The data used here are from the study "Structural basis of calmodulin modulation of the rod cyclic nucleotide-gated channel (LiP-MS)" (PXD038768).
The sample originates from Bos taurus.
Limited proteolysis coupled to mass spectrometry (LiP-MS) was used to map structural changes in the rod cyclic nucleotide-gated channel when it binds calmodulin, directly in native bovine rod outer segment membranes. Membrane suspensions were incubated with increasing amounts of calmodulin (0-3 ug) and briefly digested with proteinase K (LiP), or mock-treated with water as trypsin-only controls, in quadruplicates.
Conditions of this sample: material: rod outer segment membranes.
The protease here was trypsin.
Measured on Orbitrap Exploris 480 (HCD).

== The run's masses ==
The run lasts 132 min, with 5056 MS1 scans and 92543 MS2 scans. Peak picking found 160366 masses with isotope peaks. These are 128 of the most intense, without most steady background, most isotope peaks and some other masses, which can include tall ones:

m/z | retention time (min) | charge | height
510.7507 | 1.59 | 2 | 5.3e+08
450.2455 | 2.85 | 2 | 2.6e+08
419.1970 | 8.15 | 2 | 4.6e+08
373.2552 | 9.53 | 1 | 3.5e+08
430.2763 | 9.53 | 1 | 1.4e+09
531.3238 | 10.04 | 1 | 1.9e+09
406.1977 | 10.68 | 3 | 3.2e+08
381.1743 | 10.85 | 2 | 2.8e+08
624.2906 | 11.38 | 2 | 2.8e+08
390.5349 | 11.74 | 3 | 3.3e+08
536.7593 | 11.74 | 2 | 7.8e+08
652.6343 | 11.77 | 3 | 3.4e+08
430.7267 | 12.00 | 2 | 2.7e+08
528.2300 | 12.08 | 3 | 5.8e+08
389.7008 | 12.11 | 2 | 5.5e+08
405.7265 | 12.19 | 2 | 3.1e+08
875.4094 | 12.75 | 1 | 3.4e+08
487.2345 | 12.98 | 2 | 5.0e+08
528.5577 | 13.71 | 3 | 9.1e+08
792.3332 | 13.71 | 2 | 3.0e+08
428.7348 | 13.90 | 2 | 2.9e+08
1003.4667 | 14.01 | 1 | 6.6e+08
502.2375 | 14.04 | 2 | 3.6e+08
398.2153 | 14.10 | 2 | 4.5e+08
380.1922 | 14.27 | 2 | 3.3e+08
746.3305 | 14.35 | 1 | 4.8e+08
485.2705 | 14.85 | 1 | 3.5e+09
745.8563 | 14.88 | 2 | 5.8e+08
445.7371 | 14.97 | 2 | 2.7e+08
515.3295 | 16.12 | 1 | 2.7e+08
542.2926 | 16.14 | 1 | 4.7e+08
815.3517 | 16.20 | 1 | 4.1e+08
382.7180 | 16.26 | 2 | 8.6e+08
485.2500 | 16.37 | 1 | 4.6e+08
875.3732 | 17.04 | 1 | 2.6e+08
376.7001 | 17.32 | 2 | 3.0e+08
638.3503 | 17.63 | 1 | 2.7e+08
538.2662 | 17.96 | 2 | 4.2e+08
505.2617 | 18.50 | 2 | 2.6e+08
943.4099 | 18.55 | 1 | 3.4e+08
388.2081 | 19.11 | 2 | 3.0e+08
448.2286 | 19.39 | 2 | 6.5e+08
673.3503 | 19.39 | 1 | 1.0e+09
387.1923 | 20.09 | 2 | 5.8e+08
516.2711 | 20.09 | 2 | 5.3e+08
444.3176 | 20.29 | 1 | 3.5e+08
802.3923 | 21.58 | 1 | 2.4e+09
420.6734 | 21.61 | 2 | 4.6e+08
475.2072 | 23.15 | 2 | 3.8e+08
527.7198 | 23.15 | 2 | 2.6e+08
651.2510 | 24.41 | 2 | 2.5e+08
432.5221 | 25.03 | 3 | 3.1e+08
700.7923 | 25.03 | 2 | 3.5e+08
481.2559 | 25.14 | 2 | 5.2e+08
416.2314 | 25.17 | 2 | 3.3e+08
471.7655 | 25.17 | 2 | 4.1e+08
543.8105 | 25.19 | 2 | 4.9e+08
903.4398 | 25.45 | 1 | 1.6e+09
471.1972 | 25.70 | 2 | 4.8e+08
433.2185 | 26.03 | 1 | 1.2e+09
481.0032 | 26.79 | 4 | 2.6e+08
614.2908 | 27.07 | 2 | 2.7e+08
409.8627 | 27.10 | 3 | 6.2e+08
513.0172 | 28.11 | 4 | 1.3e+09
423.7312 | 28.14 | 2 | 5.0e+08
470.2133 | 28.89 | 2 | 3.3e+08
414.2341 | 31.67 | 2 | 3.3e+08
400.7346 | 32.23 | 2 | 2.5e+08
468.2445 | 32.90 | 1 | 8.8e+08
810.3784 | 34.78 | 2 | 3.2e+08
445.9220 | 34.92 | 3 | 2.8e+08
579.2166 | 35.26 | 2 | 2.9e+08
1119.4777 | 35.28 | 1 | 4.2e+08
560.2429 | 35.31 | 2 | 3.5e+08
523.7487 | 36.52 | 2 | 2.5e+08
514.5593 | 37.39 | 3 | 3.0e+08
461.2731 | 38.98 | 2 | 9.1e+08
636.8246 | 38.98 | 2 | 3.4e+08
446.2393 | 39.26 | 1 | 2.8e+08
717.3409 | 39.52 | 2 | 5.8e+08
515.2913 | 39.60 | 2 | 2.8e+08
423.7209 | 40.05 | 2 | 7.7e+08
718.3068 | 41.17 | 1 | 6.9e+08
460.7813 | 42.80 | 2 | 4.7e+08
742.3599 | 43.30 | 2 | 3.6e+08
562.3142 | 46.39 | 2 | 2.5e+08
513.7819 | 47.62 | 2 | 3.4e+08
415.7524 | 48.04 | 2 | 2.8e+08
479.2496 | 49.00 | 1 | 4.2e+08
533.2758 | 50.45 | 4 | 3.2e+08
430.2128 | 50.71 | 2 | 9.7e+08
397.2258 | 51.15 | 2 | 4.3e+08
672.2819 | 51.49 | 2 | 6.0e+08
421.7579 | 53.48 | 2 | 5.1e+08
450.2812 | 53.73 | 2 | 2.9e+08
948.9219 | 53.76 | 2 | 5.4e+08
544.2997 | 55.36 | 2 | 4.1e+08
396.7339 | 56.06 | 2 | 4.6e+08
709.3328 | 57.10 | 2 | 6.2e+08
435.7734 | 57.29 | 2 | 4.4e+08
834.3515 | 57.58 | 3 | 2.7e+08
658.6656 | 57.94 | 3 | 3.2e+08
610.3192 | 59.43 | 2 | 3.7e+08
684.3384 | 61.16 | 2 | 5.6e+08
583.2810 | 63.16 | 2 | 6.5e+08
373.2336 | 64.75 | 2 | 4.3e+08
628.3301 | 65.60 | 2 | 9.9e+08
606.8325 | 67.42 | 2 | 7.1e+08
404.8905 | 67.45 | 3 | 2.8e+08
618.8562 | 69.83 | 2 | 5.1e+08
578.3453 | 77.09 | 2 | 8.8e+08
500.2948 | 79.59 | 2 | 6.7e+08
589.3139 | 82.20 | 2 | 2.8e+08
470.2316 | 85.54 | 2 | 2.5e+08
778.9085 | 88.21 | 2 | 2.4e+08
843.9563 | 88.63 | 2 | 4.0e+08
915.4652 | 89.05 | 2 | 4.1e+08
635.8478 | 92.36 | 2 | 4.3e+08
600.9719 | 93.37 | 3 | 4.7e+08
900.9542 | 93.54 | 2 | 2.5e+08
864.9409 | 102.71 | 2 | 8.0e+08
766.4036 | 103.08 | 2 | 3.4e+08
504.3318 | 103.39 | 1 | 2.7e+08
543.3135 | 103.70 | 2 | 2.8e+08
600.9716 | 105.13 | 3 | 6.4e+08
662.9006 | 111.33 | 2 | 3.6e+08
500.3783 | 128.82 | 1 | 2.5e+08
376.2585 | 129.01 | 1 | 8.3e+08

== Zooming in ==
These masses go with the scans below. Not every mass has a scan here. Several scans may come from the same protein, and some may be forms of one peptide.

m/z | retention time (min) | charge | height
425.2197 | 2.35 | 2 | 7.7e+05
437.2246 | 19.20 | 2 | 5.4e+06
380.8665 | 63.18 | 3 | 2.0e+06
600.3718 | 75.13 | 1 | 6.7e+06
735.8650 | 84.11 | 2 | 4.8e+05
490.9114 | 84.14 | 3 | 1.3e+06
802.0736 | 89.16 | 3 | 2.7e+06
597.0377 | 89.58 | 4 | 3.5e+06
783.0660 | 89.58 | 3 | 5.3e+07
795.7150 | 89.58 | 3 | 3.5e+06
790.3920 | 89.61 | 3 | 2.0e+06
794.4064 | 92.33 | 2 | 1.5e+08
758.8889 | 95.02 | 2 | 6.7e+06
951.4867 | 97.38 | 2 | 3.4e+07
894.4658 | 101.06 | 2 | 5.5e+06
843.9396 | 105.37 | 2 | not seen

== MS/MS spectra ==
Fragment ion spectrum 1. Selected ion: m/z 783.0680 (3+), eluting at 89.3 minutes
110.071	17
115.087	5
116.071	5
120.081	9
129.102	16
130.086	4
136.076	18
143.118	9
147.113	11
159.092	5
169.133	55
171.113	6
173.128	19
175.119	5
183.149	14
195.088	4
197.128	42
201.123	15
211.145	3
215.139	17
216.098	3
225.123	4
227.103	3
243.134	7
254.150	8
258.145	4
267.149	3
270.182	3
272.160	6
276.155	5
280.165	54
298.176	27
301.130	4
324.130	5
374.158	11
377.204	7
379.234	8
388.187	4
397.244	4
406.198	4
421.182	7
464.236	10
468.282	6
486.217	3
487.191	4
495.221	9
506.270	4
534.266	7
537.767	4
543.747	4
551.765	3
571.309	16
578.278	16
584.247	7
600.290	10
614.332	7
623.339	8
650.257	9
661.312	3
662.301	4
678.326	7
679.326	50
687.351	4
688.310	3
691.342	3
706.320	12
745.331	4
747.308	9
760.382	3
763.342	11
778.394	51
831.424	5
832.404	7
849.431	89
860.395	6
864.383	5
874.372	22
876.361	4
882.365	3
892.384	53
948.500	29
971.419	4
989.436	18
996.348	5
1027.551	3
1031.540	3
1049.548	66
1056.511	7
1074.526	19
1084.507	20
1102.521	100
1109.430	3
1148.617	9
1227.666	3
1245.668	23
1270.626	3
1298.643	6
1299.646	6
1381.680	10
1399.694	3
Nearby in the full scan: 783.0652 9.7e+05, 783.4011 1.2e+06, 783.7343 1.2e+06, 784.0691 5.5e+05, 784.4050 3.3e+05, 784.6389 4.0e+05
Identified fragments: 110.071 imm H, 129.102 y1-H2O, 130.086 y1-NH3, 136.076 imm Y, 143.118 int. VA-CO, 147.113 y1, 169.133 int. PV-CO, 171.113 int. VA, 173.128 int. VT-CO, 183.149 int. PI-CO, 195.088 int. HG, 197.128 int. PV, 201.123 int. VT, 211.145 int. PI, 215.139 a2, 216.098 int. TN, 225.123 b2-H2O, 227.103 int. EP, 243.134 b2, 254.150 int. TVA-H2O, 258.145 y2-H2O, 270.182 int. VAV, 272.160 int. TVA, 276.155 y2, 280.165 int. PVT-H2O, 298.176 int. PVT, 301.130 int. YH, 324.130 int. HGE, 377.204 y3, 388.187 b3-H2O, 397.244 int. PVTV, 406.198 b3, 421.182 int. HGEP, 464.236 y4, 468.282 int. PVTVA, 486.217 b8-H2O++, 487.191 int. YHGE, 495.221 b8++, 551.765 b9++, 578.278 y5, 600.290 b10++, 614.332 y12-H2O++, 623.339 y12++, 661.312 y6-H2O, 662.301 y6-NH3, 678.326 a5, 679.326 y6, 688.310 b5-H2O, 691.342 b12-H2O++, 706.320 b5, 745.331 b6-H2O, 760.382 y7-H2O, 763.342 b6, 778.394 y7, 831.424 y8-H2O, 832.404 y8-NH3, 849.431 y8, 864.383 a7, 874.372 b7-H2O, 892.384 b7, 948.500 y9, 971.419 b8-H2O, 989.436 b8, 1031.540 y10-H2O, 1049.548 y10, 1074.526 a9, 1084.507 b9-H2O, 1102.521 b9, 1148.617 y11, 1227.666 y12-H2O, 1245.668 y12, 1298.643 b11, 1299.646 b11 M+1, 1381.680 b12-H2O, 1399.694 b12
Putative peptide: EIYYHGEPIPVTVAVTNSTEK
How sure: 0.99
Other possibilities: none found
From: S-arrestin (SAG, P08168)

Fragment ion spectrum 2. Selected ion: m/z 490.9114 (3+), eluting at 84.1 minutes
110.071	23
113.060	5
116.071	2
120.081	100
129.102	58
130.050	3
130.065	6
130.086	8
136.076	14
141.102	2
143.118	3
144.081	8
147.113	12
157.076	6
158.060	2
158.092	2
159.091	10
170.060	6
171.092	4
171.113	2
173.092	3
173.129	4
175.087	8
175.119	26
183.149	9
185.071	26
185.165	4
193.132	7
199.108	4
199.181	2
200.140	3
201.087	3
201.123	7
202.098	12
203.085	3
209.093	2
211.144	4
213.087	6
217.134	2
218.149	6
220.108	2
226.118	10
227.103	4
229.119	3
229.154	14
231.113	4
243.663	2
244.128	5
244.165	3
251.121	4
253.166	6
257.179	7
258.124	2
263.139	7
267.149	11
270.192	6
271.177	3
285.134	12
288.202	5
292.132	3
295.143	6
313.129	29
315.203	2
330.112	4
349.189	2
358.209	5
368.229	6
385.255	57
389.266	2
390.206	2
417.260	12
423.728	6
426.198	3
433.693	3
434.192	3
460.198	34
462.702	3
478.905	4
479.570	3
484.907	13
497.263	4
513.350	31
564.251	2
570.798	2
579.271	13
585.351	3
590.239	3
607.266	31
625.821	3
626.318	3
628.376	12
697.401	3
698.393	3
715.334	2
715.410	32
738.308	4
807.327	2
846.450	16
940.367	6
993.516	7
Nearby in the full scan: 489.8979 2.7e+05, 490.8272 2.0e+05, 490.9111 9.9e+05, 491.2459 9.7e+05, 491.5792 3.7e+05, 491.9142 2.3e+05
Identified fragments: 120.081 imm F, 158.092 y1-NH3, 159.091 imm W, 175.087 a1, 175.119 y1, 183.149 int. PL-CO, 193.132 y3++, 211.144 int. PL, 244.128 int. DK, 257.179 y4++, 267.149 int. FF-CO, 270.192 y2-H2O, 271.177 y2-NH3, 288.202 y2, 295.143 int. FF, 313.129 b2-H2O, 358.209 y6++, 368.229 y3-NH3, 385.255 y3, 423.728 y7++, 460.198 b3-H2O, 484.907 parent-H2O+++, 497.263 y8++, 513.350 y4, 570.798 y9++, 607.266 b4-H2O, 625.821 y10-H2O++, 626.318 y10-NH3++, 628.376 y5, 697.401 y6-H2O, 715.410 y6, 738.308 b5-H2O, 846.450 y7, 940.367 b7-H2O, 993.516 y8
Putative peptide: W[+15.9949]QFFMSDKPLR
How sure: 0.99
Other possibilities: none found
From: S-arrestin (SAG, P08168)

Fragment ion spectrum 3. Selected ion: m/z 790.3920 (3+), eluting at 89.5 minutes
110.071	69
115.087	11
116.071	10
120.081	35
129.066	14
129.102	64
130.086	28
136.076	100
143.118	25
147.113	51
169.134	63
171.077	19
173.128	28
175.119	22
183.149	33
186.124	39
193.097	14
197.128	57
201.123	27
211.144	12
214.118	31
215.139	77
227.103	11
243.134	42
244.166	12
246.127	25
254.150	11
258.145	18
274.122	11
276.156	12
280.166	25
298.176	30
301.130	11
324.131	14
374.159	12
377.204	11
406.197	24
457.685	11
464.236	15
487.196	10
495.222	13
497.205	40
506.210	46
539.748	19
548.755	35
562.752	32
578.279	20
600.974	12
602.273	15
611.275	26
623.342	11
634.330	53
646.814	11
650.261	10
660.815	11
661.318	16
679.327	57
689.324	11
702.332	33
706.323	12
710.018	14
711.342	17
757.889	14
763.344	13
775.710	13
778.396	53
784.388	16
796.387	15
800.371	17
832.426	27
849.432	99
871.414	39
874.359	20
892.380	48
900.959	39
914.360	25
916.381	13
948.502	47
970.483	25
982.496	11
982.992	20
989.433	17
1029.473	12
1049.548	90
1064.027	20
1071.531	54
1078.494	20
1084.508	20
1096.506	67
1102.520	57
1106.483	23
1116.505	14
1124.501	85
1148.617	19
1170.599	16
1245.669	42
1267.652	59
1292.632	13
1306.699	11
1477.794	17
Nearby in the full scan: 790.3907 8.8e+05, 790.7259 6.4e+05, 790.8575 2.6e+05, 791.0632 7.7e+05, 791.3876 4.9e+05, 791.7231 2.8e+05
Relative to scan 1, this peptide measures about 21.97 Da heavier. Recurring here: that scan's y6, y7, y8, y9, y10, y11, y12 and y12++. Moved by the same mass, divided by the ion's charge: scan 1's b7 to 914.360, b8++ to 506.210, b9 to 1124.501, b9++ to 562.752, b10++ to 611.275.
Identified fragments: 110.071 imm H, 129.102 y1-H2O, 130.086 y1-NH3, 136.076 imm Y, 147.113 y1, 169.134 int. PV-CO, 173.128 int. VT-CO, 183.149 int. PI-CO, 197.128 int. PV, 201.123 int. VT, 211.144 int. PI, 215.139 a2, 243.134 b2, 258.145 y2-H2O, 276.156 y2, 280.166 int. PVT-H2O, 298.176 int. PVT, 301.130 int. YH, 377.204 y3, 406.197 b3, 457.685 b7++, 464.236 y4, 497.205 b8-H2O++, 506.210 b8++, 562.752 b9++, 578.279 y5, 602.273 b10-H2O++, 611.275 b10++, 623.342 y12++, 660.815 b11++, 661.318 y6-H2O, 679.327 y6, 702.332 b12-H2O++, 706.323 b5, 711.342 b12++, 763.344 b6, 778.396 y7, 784.388 parent-H2O+++, 796.387 b14++, 832.426 y16++, 849.432 y8, 900.959 y17++, 914.360 b7, 948.502 y9, 982.496 y18++, 982.992 y18++ M+1, 1049.548 y10, 1064.027 y19++, 1096.506 a9, 1106.483 b9-H2O, 1124.501 b9, 1148.617 y11, 1245.669 y12
Putative peptide: EIYYHGEPIPVTVAVTNSTEK and a sodium ion in place of a proton (+21.982 Da), position not fixed by the fragments
How sure: 0.90
Other possibilities: none found
From: S-arrestin (SAG, P08168)

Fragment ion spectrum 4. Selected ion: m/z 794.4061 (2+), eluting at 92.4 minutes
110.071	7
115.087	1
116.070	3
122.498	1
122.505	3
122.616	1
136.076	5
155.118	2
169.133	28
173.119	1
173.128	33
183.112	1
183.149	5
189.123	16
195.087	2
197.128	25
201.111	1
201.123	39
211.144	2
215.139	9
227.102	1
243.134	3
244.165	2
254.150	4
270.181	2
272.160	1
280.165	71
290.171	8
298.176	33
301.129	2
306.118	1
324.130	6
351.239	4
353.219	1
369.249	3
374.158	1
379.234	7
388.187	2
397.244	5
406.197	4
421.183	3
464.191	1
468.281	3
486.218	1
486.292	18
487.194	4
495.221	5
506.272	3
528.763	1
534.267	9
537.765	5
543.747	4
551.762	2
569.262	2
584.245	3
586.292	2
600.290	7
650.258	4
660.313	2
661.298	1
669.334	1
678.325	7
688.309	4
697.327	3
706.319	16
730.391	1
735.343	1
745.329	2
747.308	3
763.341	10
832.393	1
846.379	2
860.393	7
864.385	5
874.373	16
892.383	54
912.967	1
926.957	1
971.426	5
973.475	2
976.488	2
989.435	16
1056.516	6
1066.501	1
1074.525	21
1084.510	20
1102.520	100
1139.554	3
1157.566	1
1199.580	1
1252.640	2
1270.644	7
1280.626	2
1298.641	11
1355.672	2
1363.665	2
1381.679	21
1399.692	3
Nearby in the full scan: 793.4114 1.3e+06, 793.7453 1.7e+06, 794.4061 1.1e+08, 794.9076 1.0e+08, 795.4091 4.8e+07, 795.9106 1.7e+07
Against scan 1, this peptide measures about 759.38 Da lighter. Recurring here: that scan's b7, b8, b8++, b9, b9++, b10++, b11 and b12. Moved by the same mass: that scan's y10 to 290.171 (y3 here), y12 to 486.292 (y5 here).
Identified fragments: 110.071 imm H, 136.076 imm Y, 169.133 int. PV-CO, 173.128 int. VT-CO, 183.112 int. VT-H2O, 183.149 int. PI-CO, 189.123 y2, 195.087 int. HG, 197.128 int. PV, 201.123 int. VT, 211.144 int. PI, 215.139 a2, 227.102 int. EP, 243.134 b2, 272.160 y3-H2O, 280.165 int. PVT-H2O, 290.171 y3, 298.176 int. PVT, 301.129 int. YH, 306.118 int. HGE-H2O, 324.130 int. HGE, 388.187 b3-H2O, 397.244 int. PVTV, 406.197 b3, 421.183 int. HGEP, 464.191 int. YYH, 468.281 y5-H2O, 486.218 b8-H2O++, 486.292 y5, 487.194 int. YHGE, 495.221 b8++, 551.762 b9++, 569.262 b4, 600.290 b10++, 678.325 a5, 688.309 b5-H2O, 706.319 b5, 735.343 a6, 745.329 b6-H2O, 763.341 b6, 864.385 a7, 874.373 b7-H2O, 892.383 b7, 971.426 b8-H2O, 989.435 b8, 1074.525 a9, 1084.510 b9-H2O, 1102.520 b9, 1199.580 b10, 1270.644 a11, 1280.626 b11-H2O, 1298.641 b11, 1381.679 b12-H2O, 1399.692 b12
Putative peptide: EIYYHGEPIPVTVA
How sure: 0.99
Other possibilities: none found
From: S-arrestin (SAG, P08168)

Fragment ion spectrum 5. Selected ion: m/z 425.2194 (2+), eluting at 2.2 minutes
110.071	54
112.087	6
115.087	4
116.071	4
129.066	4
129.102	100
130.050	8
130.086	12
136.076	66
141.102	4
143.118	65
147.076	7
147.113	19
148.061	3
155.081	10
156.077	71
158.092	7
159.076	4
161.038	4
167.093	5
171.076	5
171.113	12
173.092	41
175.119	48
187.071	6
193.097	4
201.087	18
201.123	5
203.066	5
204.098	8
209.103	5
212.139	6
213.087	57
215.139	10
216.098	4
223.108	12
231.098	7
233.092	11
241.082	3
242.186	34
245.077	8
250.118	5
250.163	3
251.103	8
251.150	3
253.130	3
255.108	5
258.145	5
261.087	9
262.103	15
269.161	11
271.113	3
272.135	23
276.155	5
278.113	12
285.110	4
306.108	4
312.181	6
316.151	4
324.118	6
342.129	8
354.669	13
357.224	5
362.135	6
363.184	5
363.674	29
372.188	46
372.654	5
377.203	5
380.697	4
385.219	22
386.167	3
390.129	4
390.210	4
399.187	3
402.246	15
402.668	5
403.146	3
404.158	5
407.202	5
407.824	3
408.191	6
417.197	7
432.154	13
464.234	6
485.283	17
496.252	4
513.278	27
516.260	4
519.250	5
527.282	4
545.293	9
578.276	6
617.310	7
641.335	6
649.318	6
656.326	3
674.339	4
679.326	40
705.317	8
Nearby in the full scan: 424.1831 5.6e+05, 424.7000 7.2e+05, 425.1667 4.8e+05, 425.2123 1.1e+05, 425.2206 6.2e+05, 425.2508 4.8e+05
Compared with scan 1, the neutral mass is about 1497.76 Da lighter. Recurring here: that scan's y1, y2, y3, y4, y5 and y6.
Identified fragments: 129.102 y1-H2O, 130.086 y1-NH3, 143.118 a2, 147.113 y1, 171.113 b2, 258.145 y2-H2O, 276.155 y2, 377.203 y3, 380.697 y7-H2O++, 464.234 y4, 578.276 y5, 679.326 y6
Putative peptide: AVTNSTEK
How sure: 0.90
Other possibilities: none found
From: S-arrestin (SAG, P08168)

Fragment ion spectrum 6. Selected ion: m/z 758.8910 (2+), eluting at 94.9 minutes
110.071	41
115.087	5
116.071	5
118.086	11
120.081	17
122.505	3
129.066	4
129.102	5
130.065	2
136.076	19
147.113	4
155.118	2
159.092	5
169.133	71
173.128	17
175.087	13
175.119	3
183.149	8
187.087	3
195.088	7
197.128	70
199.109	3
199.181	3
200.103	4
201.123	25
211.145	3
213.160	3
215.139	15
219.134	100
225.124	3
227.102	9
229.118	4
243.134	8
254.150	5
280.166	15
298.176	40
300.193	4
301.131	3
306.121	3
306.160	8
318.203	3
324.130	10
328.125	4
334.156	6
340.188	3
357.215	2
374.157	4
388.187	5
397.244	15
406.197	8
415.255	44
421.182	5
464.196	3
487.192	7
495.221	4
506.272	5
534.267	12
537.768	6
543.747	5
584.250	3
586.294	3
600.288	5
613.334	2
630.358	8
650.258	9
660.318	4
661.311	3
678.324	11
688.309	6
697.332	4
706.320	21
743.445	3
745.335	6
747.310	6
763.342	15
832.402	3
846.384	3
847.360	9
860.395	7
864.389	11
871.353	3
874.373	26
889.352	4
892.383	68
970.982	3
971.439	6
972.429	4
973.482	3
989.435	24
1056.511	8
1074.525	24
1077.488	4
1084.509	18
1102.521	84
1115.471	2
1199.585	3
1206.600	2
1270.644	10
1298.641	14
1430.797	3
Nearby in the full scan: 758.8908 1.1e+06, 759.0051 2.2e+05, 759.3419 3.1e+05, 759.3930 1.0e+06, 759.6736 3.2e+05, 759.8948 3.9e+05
Against scan 4, the neutral mass is about 71.03 Da lighter. Shared peaks include that scan's b5, b6, b7, b8, b8++, b9, b10++ and b11. Moved by the same mass: scan 4's y3 to 219.134 (y2 here), y5 to 415.255 (y4 here).
Identified fragments: 110.071 imm H, 118.086 y1, 136.076 imm Y, 169.133 int. PV-CO, 183.149 int. PI-CO, 195.088 int. HG, 197.128 int. PV, 199.109 int. EP-CO, 201.123 y2-H2O, 211.145 int. PI, 215.139 a2, 219.134 y2, 225.124 b2-H2O, 227.102 int. EP, 243.134 b2, 280.166 int. PVT-H2O, 298.176 int. PVT, 300.193 y3-H2O, 301.131 int. YH, 306.121 int. HGE-H2O, 318.203 y3, 324.130 int. HGE, 340.188 int. EPI, 388.187 b3-H2O, 397.244 y4-H2O, 406.197 b3, 415.255 y4, 421.182 int. HGEP, 464.196 int. YYH, 487.192 int. YHGE, 495.221 b8++, 600.288 b10++, 678.324 a5, 688.309 b5-H2O, 706.320 b5, 745.335 b6-H2O, 763.342 b6, 864.389 a7, 874.373 b7-H2O, 892.383 b7, 989.435 b8, 1074.525 a9, 1084.509 b9-H2O, 1102.521 b9, 1270.644 a11, 1298.641 b11
Putative peptide: EIYYHGEPIPVTV
How sure: 0.99
Other possibilities: none found
From: S-arrestin (SAG, P08168)

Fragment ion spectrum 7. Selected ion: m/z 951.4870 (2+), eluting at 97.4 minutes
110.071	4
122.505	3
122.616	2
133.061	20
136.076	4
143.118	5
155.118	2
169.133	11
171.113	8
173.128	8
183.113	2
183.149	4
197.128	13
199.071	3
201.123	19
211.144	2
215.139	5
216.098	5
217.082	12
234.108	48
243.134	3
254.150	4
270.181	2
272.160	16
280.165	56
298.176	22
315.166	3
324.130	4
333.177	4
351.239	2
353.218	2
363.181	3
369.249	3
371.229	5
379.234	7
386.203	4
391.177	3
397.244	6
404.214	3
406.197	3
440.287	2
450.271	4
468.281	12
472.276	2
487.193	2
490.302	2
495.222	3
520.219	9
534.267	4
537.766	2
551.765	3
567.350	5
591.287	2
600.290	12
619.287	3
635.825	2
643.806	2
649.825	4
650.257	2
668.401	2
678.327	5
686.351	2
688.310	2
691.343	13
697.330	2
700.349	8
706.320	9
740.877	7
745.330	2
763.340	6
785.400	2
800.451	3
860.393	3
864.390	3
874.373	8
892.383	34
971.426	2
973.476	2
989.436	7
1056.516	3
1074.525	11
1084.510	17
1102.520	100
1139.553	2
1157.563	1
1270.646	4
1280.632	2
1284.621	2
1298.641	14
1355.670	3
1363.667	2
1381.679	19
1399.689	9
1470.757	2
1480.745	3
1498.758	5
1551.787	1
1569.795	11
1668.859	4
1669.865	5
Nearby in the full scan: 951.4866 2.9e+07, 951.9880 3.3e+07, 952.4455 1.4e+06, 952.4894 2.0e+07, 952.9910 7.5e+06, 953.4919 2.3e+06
Compared with scan 4, the neutral mass is about 314.16 Da heavier. The peaks in common include that scan's b7, b8, b8++, b9, b9++, b10++, b11 and b12. Moved by the same mass: scan 4's y5 to 800.451 (y8 here).
Identified fragments: 110.071 imm H, 133.061 y1, 136.076 imm Y, 143.118 int. VA-CO, 169.133 int. PV-CO, 171.113 int. VA, 173.128 int. VT-CO, 183.113 int. VT-H2O, 183.149 int. PI-CO, 197.128 int. PV, 201.123 int. VT, 211.144 int. PI, 215.139 a2, 216.098 y2-H2O, 217.082 y2-NH3, 234.108 y2, 243.134 b2, 254.150 int. TVA-H2O, 270.181 int. VAV, 272.160 int. TVA, 280.165 int. PVT-H2O, 298.176 int. PVT, 315.166 y3-H2O, 324.130 int. HGE, 333.177 y3, 371.229 int. VTVA, 386.203 y4-H2O, 397.244 int. PVTV, 404.214 y4, 406.197 b3, 468.281 int. PVTVA, 487.193 int. YHGE, 495.222 b8++, 551.765 b9++, 567.350 int. PVTVAV, 591.287 b10-H2O++, 600.290 b10++, 649.825 b11++, 678.327 a5, 688.310 b5-H2O, 691.343 b12-H2O++, 700.349 b12++, 706.320 b5, 740.877 b13-H2O++, 745.330 b6-H2O, 763.340 b6, 785.400 b14++, 800.451 y8, 864.390 a7, 874.373 b7-H2O, 892.383 b7, 971.426 b8-H2O, 989.436 b8, 1074.525 a9, 1084.510 b9-H2O, 1102.520 b9, 1270.646 a11, 1280.632 b11-H2O, 1298.641 b11, 1381.679 b12-H2O, 1399.689 b12, 1470.757 a13, 1480.745 b13-H2O, 1498.758 b13, 1551.787 b14-H2O, 1569.795 b14, 1668.859 b15, 1669.865 b15 M+1
Putative peptide: EIYYHGEPIPVTVAVTN
How sure: 0.99
Other possibilities: none found
From: S-arrestin (SAG, P08168)

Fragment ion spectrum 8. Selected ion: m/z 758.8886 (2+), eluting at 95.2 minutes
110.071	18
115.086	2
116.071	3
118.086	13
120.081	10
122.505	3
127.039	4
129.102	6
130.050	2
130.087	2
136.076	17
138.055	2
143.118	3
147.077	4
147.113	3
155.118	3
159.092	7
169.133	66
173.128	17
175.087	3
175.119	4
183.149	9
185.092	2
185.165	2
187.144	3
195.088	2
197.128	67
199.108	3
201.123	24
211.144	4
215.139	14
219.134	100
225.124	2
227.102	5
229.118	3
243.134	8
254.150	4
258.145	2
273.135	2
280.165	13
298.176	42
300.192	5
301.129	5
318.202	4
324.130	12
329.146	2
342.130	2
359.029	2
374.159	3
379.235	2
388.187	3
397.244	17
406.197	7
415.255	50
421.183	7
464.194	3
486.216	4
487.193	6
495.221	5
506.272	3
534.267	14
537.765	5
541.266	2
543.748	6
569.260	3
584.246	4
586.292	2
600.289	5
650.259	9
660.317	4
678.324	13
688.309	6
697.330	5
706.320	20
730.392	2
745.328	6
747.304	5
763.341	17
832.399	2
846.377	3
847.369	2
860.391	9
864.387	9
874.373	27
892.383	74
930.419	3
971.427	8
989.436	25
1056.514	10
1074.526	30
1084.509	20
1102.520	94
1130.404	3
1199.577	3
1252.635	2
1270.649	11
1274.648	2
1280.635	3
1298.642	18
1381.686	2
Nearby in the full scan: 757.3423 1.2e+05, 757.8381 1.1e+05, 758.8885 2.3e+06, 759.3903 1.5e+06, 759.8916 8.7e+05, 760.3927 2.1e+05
Same precursor as scan 6 and at about the same time. Recurring here: scan 6's b8++, b9, b10++, b11, y1, y2, y3 and y4.
Identified fragments: 110.071 imm H, 118.086 y1, 136.076 imm Y, 169.133 int. PV-CO, 183.149 int. PI-CO, 195.088 int. HG, 197.128 int. PV, 199.108 int. EP-CO, 201.123 y2-H2O, 211.144 int. PI, 215.139 a2, 219.134 y2, 225.124 b2-H2O, 227.102 int. EP, 243.134 b2, 273.135 int. YH-CO, 280.165 int. PVT-H2O, 298.176 int. PVT, 300.192 y3-H2O, 301.129 int. YH, 318.202 y3, 324.130 int. HGE, 388.187 b3-H2O, 397.244 y4-H2O, 406.197 b3, 415.255 y4, 421.183 int. HGEP, 464.194 int. YYH, 486.216 b8-H2O++, 487.193 int. YHGE, 495.221 b8++, 541.266 a4, 569.260 b4, 600.289 b10++, 678.324 a5, 688.309 b5-H2O, 706.320 b5, 745.328 b6-H2O, 763.341 b6, 864.387 a7, 874.373 b7-H2O, 892.383 b7, 971.427 b8-H2O, 989.436 b8, 1074.526 a9, 1084.509 b9-H2O, 1102.520 b9, 1199.577 b10, 1270.649 a11, 1274.648 y11, 1280.635 b11-H2O, 1298.642 b11, 1381.686 b12-H2O
Putative peptide: EIYYHGEPIPVTV
How sure: 0.99
Other possibilities: none found
From: S-arrestin (SAG, P08168)

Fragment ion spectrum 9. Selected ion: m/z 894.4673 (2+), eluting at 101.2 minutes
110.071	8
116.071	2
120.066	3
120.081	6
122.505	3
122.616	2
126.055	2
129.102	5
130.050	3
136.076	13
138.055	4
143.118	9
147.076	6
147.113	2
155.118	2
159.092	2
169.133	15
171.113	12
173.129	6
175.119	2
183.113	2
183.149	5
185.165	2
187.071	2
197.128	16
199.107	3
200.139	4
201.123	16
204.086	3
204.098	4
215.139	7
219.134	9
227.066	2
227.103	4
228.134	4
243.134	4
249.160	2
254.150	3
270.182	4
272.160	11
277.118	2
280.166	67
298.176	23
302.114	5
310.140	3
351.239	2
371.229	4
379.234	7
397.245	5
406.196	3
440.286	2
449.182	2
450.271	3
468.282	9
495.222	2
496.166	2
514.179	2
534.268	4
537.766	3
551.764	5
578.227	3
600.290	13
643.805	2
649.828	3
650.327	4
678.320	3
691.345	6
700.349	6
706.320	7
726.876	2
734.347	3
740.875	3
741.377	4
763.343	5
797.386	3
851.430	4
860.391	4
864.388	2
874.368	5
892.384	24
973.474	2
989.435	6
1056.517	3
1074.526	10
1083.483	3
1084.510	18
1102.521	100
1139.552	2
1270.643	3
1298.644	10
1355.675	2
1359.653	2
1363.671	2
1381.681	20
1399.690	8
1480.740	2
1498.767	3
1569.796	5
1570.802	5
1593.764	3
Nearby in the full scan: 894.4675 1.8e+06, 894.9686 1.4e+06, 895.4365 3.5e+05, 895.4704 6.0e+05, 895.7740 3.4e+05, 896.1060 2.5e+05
Relative to scan 7, this peptide measures about 114.04 Da lighter. The peaks in common include that scan's b9++, b10++, b11, b11++, b12, b12++, b13 and b14. Shifted by that mass: scan 7's y2 to 120.066 (y1 here), y3 to 219.134 (y2 here).
Identified fragments: 110.071 imm H, 120.066 y1, 136.076 imm Y, 143.118 int. VA-CO, 169.133 int. PV-CO, 171.113 int. VA, 187.071 int. GE, 197.128 int. PV, 199.107 int. EP-CO, 201.123 y2-H2O, 215.139 a2, 219.134 y2, 227.103 int. EP, 243.134 b2, 270.182 int. VAV, 272.160 y3-H2O, 280.166 int. PVT-H2O, 298.176 int. PVT, 371.229 y4-H2O, 397.245 int. PVTV, 406.196 b3, 468.282 int. PVTVA, 495.222 b8++, 551.764 b9++, 600.290 b10++, 649.828 b11++, 650.327 b11++ M+1, 678.320 a5, 691.345 b12-H2O++, 700.349 b12++, 706.320 b5, 740.875 b13-H2O++, 741.377 b13-H2O++ M+1, 763.343 b6, 864.388 a7, 874.368 b7-H2O, 892.384 b7, 989.435 b8, 1074.526 a9, 1084.510 b9-H2O, 1102.521 b9, 1270.643 a11, 1298.644 b11, 1381.681 b12-H2O, 1399.690 b12, 1480.740 b13-H2O, 1498.767 b13, 1569.796 b14, 1570.802 b14 M+1
Putative peptide: EIYYHGEPIPVTVAVT
How sure: 0.99
Other possibilities: none found
From: S-arrestin (SAG, P08168)

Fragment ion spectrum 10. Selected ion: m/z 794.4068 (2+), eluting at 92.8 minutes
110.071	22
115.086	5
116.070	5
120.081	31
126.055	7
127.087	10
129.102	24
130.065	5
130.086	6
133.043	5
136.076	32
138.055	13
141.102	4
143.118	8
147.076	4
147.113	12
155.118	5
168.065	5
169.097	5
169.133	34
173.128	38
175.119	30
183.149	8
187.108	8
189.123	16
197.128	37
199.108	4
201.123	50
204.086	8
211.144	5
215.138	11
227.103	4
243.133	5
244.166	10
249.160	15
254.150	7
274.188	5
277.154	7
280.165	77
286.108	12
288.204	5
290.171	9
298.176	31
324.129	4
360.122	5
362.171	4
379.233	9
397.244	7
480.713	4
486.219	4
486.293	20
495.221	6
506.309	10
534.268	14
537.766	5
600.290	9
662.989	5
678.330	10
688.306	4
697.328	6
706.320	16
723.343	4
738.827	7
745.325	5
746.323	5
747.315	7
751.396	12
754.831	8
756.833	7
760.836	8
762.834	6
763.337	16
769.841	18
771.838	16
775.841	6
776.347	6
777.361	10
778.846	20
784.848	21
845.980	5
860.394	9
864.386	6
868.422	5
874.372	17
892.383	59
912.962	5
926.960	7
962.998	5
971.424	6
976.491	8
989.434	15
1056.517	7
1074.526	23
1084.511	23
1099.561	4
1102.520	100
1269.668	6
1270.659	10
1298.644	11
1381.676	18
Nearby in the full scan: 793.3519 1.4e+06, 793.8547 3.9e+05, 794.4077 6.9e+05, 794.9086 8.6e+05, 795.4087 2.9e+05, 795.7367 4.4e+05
Same precursor as scan 4 and at about the same time. The peaks in common include that scan's b8, b8++, b9, b10++, b11, y2, y3 and y5.
Identified fragments: 110.071 imm H, 136.076 imm Y, 189.123 y2, 215.138 a2, 243.133 b2, 280.165 int. PVT-H2O, 290.171 y3, 298.176 int. PVT, 324.129 int. HGE, 397.244 int. PVTV, 486.219 b8-H2O++, 486.293 y5, 495.221 b8++, 600.290 b10++, 688.306 b5-H2O, 706.320 b5, 745.325 b6-H2O, 763.337 b6, 864.386 a7, 874.372 b7-H2O, 892.383 b7, 971.424 b8-H2O, 989.434 b8, 1074.526 a9, 1084.511 b9-H2O, 1102.520 b9, 1298.644 b11, 1381.676 b12-H2O
Putative peptide: EIYYHGEPIPVTVA
How sure: 0.99
Other possibilities: none found
From: S-arrestin (SAG, P08168)

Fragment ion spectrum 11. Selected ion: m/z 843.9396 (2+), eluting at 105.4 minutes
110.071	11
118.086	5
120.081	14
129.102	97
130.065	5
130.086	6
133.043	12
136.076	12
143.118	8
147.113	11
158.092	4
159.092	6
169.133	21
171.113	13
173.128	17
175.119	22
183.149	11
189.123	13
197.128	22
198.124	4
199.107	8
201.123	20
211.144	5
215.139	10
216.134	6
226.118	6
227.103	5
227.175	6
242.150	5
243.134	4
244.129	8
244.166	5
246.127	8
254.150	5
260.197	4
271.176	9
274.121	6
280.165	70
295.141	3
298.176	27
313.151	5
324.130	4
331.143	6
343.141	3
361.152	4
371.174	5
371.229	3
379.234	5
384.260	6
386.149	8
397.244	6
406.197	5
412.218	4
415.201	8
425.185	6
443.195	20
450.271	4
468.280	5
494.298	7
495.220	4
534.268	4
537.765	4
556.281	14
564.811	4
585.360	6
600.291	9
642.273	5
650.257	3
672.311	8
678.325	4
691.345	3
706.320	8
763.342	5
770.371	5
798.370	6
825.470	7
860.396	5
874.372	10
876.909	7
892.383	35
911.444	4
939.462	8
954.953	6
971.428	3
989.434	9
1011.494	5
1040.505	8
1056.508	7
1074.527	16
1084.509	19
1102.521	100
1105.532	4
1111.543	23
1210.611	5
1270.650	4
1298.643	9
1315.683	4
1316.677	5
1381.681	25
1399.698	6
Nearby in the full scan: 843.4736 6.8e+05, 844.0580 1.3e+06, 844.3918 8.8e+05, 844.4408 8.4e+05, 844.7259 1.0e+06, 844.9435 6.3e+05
Compared with scan 10, the neutral mass is about 99.07 Da heavier. Recurring here: scan 10's b5, b6, b7, b8, b8++, b9, b10++ and b11. Shifted by that mass: scan 10's y5 to 585.360 (y6 here).
Identified fragments: 110.071 imm H, 118.086 y1, 136.076 imm Y, 171.113 y2-H2O, 189.123 y2, 215.139 a2, 243.134 b2, 280.165 int. PVT-H2O, 298.176 int. PVT, 324.130 int. HGE, 371.229 y4-H2O, 397.244 int. PVTV, 406.197 b3, 468.280 int. PVTVA, 495.220 b8++, 585.360 y6, 600.291 b10++, 678.325 a5, 691.345 b12-H2O++, 706.320 b5, 763.342 b6, 874.372 b7-H2O, 892.383 b7, 971.428 b8-H2O, 989.434 b8, 1074.527 a9, 1084.509 b9-H2O, 1102.521 b9, 1270.650 a11, 1298.643 b11, 1381.681 b12-H2O, 1399.698 b12
Putative peptide: EIYYHGEPIPVTVAV
How sure: 0.99
Other possibilities: none found
From: S-arrestin (SAG, P08168)

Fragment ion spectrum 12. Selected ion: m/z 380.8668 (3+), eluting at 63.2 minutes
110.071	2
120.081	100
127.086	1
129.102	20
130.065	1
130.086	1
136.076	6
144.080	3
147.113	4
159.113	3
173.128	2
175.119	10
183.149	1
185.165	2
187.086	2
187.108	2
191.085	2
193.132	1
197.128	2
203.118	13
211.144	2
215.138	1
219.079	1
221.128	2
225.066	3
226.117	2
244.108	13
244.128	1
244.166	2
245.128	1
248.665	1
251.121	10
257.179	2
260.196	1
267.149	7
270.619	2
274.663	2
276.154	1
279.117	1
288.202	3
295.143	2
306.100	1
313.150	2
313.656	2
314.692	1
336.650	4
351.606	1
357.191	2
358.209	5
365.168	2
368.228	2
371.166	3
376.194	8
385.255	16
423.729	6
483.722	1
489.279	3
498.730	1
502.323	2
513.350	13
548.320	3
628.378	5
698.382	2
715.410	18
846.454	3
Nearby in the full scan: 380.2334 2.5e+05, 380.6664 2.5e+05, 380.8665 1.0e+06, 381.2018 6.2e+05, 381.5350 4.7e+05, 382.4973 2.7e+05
Relative to scan 2, this peptide measures about 330.13 Da lighter. Shared peaks include that scan's y3++, y4, y4++, y5, y6, y6++, y7 and y7++.
Identified fragments: 120.081 imm F, 175.119 y1, 183.149 int. PL-CO, 191.085 int. MS-CO, 193.132 y3++, 211.144 int. PL, 219.079 int. MS, 244.128 int. DK, 248.665 y4-NH3++, 251.121 int. FM-CO, 257.179 y4++, 267.149 a2, 279.117 int. FM, 288.202 y2, 295.143 b2, 314.692 y5++, 358.209 y6++, 368.228 y3-NH3, 385.255 y3, 423.729 y7++, 513.350 y4, 628.378 y5, 698.382 y6-NH3, 715.410 y6, 846.454 y7
Putative peptide: FFMSDKPLR
How sure: 0.99
Other possibilities: none found
From: S-arrestin (SAG, P08168)

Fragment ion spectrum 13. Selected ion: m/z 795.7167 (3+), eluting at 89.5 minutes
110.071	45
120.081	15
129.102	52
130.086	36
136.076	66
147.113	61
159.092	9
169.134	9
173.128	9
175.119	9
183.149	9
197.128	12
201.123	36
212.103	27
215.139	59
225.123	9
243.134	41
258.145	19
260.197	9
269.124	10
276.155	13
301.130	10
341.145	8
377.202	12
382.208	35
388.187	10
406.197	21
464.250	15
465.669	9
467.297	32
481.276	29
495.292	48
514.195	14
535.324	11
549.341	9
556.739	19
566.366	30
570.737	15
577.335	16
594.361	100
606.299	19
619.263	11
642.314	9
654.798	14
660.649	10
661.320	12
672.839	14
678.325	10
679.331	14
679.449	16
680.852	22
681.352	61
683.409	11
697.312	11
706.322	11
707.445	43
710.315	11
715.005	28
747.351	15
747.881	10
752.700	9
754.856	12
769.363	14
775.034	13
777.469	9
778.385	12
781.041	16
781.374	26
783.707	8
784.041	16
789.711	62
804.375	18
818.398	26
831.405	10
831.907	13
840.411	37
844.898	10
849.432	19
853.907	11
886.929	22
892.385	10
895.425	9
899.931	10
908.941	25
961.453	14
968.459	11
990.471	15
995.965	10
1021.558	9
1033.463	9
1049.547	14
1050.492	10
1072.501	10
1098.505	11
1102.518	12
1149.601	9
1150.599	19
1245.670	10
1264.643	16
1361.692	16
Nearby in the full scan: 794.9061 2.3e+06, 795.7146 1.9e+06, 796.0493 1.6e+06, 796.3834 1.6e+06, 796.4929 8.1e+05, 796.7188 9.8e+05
Compared with scan 1, the neutral mass is about 37.95 Da heavier. The peaks in common include that scan's y1, y2, y3, y6, y7, y8, y10 and y12. Moved by the same mass, divided by the ion's charge: scan 1's b8++ to 514.195, b9++ to 570.737, b10++ to 619.263.
Identified fragments: 110.071 imm H, 129.102 y1-H2O, 130.086 y1-NH3, 136.076 imm Y, 147.113 y1, 169.134 int. PV-CO, 173.128 int. VT-CO, 197.128 int. PV, 201.123 int. VT, 215.139 a2, 225.123 b2-H2O, 243.134 b2, 258.145 y2-H2O, 276.155 y2, 301.130 int. YH, 377.202 y3, 388.187 b3-H2O, 406.197 b3, 465.669 b7++, 514.195 b8++, 570.737 b9++, 619.263 b10++, 660.649 y18+++, 661.320 y6-H2O, 678.325 a5, 679.331 y6, 706.322 b5, 710.315 b12-H2O++, 715.005 y19+++, 752.700 y20+++, 778.385 y7, 789.711 parent-H2O+++, 804.375 b14++, 831.405 y8-H2O, 831.907 y16-NH3++, 840.411 y16++, 844.898 b15-H2O++, 849.432 y8, 853.907 b15++, 895.425 b16-H2O++, 899.931 y17-H2O++, 908.941 y17++, 961.453 b17++, 990.471 y18++, 995.965 b18-H2O++, 1049.547 y10, 1245.670 y12
Putative peptide: EIYYHGEPIPVTVAVTNSTEK with a potassium ion in place of a proton (+37.956 Da); the site is not settled
How sure: 0.90
Other possibilities: none found
From: S-arrestin (SAG, P08168)

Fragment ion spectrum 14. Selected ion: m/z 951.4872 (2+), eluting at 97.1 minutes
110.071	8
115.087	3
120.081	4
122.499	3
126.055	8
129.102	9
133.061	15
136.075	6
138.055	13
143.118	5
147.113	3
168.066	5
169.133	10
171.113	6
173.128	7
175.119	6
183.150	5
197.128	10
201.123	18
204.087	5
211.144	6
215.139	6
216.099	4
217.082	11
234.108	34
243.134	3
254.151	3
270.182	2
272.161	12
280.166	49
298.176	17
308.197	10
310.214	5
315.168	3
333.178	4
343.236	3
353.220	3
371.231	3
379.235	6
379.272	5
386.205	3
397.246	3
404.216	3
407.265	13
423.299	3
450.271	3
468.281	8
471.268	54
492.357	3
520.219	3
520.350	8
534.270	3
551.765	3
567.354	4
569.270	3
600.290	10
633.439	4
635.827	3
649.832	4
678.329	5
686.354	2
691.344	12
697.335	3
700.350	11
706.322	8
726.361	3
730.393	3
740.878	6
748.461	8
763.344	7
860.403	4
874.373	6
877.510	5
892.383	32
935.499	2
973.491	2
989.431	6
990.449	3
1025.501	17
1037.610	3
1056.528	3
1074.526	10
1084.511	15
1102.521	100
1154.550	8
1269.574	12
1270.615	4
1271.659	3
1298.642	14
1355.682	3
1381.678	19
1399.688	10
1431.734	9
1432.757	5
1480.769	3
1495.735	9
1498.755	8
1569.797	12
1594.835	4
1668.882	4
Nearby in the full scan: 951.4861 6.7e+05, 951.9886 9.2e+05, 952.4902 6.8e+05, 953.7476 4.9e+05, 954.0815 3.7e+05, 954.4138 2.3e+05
The same precursor as scan 7 and at about the same time. Shared peaks include that scan's b12++, b13, b14, b15, y1, y2, y3 and y4.
Identified fragments: 110.071 imm H, 133.061 y1, 136.075 imm Y, 143.118 int. VA-CO, 169.133 int. PV-CO, 171.113 int. VA, 173.128 int. VT-CO, 183.150 int. PI-CO, 197.128 int. PV, 201.123 int. VT, 211.144 int. PI, 215.139 a2, 216.099 y2-H2O, 217.082 y2-NH3, 234.108 y2, 243.134 b2, 254.151 int. TVA-H2O, 270.182 int. VAV, 272.161 int. TVA, 280.166 int. PVT-H2O, 298.176 int. PVT, 308.197 int. PIP, 310.214 int. IPV, 315.168 y3-H2O, 333.178 y3, 371.231 int. VTVA, 386.205 y4-H2O, 397.246 int. PVTV, 404.216 y4, 407.265 int. PIPV, 468.281 int. PVTVA, 551.765 b9++, 567.354 int. PVTVAV, 600.290 b10++, 649.832 b11++, 678.329 a5, 691.344 b12-H2O++, 700.350 b12++, 706.322 b5, 740.878 b13-H2O++, 763.344 b6, 874.373 b7-H2O, 892.383 b7, 989.431 b8, 1074.526 a9, 1084.511 b9-H2O, 1102.521 b9, 1298.642 b11, 1381.678 b12-H2O, 1399.688 b12, 1498.755 b13, 1569.797 b14, 1668.882 b15
Putative peptide: EIYYHGEPIPVTVAVTN
How sure: 0.99
Other possibilities: none found
From: S-arrestin (SAG, P08168)

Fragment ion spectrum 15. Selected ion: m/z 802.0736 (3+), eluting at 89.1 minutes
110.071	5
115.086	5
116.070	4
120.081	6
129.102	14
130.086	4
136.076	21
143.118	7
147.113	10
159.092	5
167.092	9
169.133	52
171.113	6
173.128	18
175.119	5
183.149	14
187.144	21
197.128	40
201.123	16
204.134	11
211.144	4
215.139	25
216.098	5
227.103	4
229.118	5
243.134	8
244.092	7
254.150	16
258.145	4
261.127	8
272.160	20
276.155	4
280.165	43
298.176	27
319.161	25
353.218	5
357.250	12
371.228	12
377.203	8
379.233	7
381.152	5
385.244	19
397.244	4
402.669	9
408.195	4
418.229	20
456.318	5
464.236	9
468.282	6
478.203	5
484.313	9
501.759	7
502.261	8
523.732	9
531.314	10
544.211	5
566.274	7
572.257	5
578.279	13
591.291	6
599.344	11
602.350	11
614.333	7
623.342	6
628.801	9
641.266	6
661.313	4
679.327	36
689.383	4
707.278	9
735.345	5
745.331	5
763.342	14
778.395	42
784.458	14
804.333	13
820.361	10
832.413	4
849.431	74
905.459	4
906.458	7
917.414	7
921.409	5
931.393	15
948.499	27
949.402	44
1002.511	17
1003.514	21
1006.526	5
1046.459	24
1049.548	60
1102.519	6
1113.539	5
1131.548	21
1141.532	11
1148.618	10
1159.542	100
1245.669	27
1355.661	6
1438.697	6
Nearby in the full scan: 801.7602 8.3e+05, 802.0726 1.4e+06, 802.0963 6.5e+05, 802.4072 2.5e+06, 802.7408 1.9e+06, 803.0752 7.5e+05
Compared with scan 1, this peptide measures about 57.02 Da heavier. The peaks in common include scan 1's y6, y7, y8, y9, y10, y11, y12 and y12++. Moved by the same mass, divided by the ion's charge: scan 1's b5 to 763.342, b6 to 820.361, b7 to 949.402, b8 to 1046.459, b8++ to 523.732.
Identified fragments: 110.071 imm H, 129.102 y1-H2O, 130.086 y1-NH3, 136.076 imm Y, 143.118 int. VA-CO, 147.113 y1, 169.133 int. PV-CO, 171.113 int. VA, 173.128 int. VT-CO, 183.149 int. PI-CO, 197.128 int. PV, 201.123 int. VT, 211.144 int. PI, 215.139 a2, 216.098 int. TN, 227.103 int. EP, 243.134 b2, 254.150 int. TVA-H2O, 258.145 y2-H2O, 272.160 int. TVA, 276.155 y2, 280.165 int. PVT-H2O, 298.176 int. PVT, 371.228 int. VTVA, 377.203 y3, 381.152 int. H[+57.0215]GE, 397.244 int. PVTV, 464.236 y4, 468.282 int. PVTVA, 478.203 int. H[+57.0215]GEP, 523.732 b8++, 544.211 int. YH[+57.0215]GE, 578.279 y5, 614.333 y12-H2O++, 623.342 y12++, 628.801 b10++, 661.313 y6-H2O, 679.327 y6, 735.345 a5, 745.331 b5-H2O, 763.342 b5, 778.395 y7, 820.361 b6, 832.413 y8-NH3, 849.431 y8, 921.409 a7, 931.393 b7-H2O, 948.499 y9, 949.402 b7, 1046.459 b8, 1049.548 y10, 1131.548 a9, 1141.532 b9-H2O, 1148.618 y11, 1159.542 b9, 1245.669 y12, 1355.661 b11, 1438.697 b12-H2O
Putative peptide: EIYYH[+57.0215]GEPIPVTVAVTNSTEK
How sure: 0.70
Other possibilities: none found
From: S-arrestin (SAG, P08168), if the peptide is right

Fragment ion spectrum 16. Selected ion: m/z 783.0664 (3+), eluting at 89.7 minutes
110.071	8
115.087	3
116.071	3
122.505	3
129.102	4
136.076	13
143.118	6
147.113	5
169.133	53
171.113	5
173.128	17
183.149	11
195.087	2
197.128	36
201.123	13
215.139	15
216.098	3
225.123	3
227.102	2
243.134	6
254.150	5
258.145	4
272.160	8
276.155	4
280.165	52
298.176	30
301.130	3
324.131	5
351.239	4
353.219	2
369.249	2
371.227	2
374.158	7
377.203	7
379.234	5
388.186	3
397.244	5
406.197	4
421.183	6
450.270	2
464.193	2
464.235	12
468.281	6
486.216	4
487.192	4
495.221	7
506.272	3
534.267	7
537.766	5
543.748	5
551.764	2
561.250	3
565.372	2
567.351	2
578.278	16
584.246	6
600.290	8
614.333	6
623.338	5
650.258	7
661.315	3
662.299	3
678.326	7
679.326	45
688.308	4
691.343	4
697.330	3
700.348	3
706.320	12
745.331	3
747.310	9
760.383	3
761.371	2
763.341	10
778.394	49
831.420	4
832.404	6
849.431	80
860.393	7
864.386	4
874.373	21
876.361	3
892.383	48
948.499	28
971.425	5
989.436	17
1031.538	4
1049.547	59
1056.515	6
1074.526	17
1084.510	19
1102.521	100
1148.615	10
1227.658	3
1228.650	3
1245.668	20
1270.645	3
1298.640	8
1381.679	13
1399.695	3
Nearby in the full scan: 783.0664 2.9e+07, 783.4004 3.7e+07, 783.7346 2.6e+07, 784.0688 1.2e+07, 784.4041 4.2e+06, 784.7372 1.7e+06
Same precursor as scan 1 and at about the same time. Recurring here: scan 1's y6, y7, y8, y9, y10, y11, y12 and y12++.
Identified fragments: 110.071 imm H, 129.102 y1-H2O, 136.076 imm Y, 143.118 int. VA-CO, 147.113 y1, 169.133 int. PV-CO, 171.113 int. VA, 173.128 int. VT-CO, 195.087 int. HG, 197.128 int. PV, 201.123 int. VT, 215.139 a2, 216.098 int. TN, 225.123 b2-H2O, 227.102 int. EP, 243.134 b2, 254.150 int. TVA-H2O, 258.145 y2-H2O, 272.160 int. TVA, 276.155 y2, 280.165 int. PVT-H2O, 298.176 int. PVT, 301.130 int. YH, 324.131 int. HGE, 371.227 int. VTVA, 377.203 y3, 388.186 b3-H2O, 397.244 int. PVTV, 406.197 b3, 421.183 int. HGEP, 464.193 int. YYH, 464.235 y4, 468.281 int. PVTVA, 486.216 b8-H2O++, 487.192 int. YHGE, 495.221 b8++, 551.764 b9++, 561.250 y5-NH3, 567.351 int. PVTVAV, 578.278 y5, 600.290 b10++, 614.333 y12-H2O++, 623.338 y12++, 661.315 y6-H2O, 662.299 y6-NH3, 678.326 a5, 679.326 y6, 688.308 b5-H2O, 691.343 b12-H2O++, 700.348 b12++, 706.320 b5, 745.331 b6-H2O, 760.383 y7-H2O, 761.371 y7-NH3, 763.341 b6, 778.394 y7, 831.420 y8-H2O, 832.404 y8-NH3, 849.431 y8, 864.386 a7, 874.373 b7-H2O, 892.383 b7, 948.499 y9, 971.425 b8-H2O, 989.436 b8, 1031.538 y10-H2O, 1049.547 y10, 1074.526 a9, 1084.510 b9-H2O, 1102.521 b9, 1148.615 y11, 1227.658 y12-H2O, 1228.650 y12-NH3, 1245.668 y12, 1270.645 a11, 1298.640 b11, 1381.679 b12-H2O, 1399.695 b12
Putative peptide: EIYYHGEPIPVTVAVTNSTEK
How sure: 0.99
Other possibilities: none found
From: S-arrestin (SAG, P08168)

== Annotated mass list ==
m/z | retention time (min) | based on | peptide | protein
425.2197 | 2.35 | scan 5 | AVTNSTEK | SAG
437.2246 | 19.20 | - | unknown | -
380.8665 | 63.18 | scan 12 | FFMSDKPLR | SAG
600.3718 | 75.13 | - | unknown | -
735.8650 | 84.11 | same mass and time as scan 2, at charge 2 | W[+15.9949]QFFMSDKPLR | SAG
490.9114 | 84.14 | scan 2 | W[+15.9949]QFFMSDKPLR | SAG
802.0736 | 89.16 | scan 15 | EIYYH[+57.0215]GEPIPVTVAVTNSTEK (uncertain) | SAG, if the peptide is right
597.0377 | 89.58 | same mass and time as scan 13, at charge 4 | EIYYHGEPIPVTVAVTNSTEK with a potassium ion in place of a proton (+37.956 Da); the site is not settled | SAG
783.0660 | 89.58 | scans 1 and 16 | EIYYHGEPIPVTVAVTNSTEK | SAG
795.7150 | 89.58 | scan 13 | EIYYHGEPIPVTVAVTNSTEK and a potassium ion in place of a proton (+37.956 Da), position not fixed by the fragments | SAG
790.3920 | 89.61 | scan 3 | EIYYHGEPIPVTVAVTNSTEK with a sodium ion in place of a proton (+21.982 Da) (unlocalised) | SAG
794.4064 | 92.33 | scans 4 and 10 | EIYYHGEPIPVTVA | SAG
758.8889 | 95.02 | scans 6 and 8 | EIYYHGEPIPVTV | SAG
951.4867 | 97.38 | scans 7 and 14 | EIYYHGEPIPVTVAVTN | SAG
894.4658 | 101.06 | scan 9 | EIYYHGEPIPVTVAVT | SAG
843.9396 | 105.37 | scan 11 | EIYYHGEPIPVTVAV | SAG

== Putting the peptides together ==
- Scans 1, 2, 3, 4, 5, 6, 7, 8, 9, 10, 11, 12, 13, 14 and 16: 9 peptides of S-arrestin (SAG, P08168). These scans cover residues 194-204 and 212-232 of its 404 residues. Scan 15 may belong here too.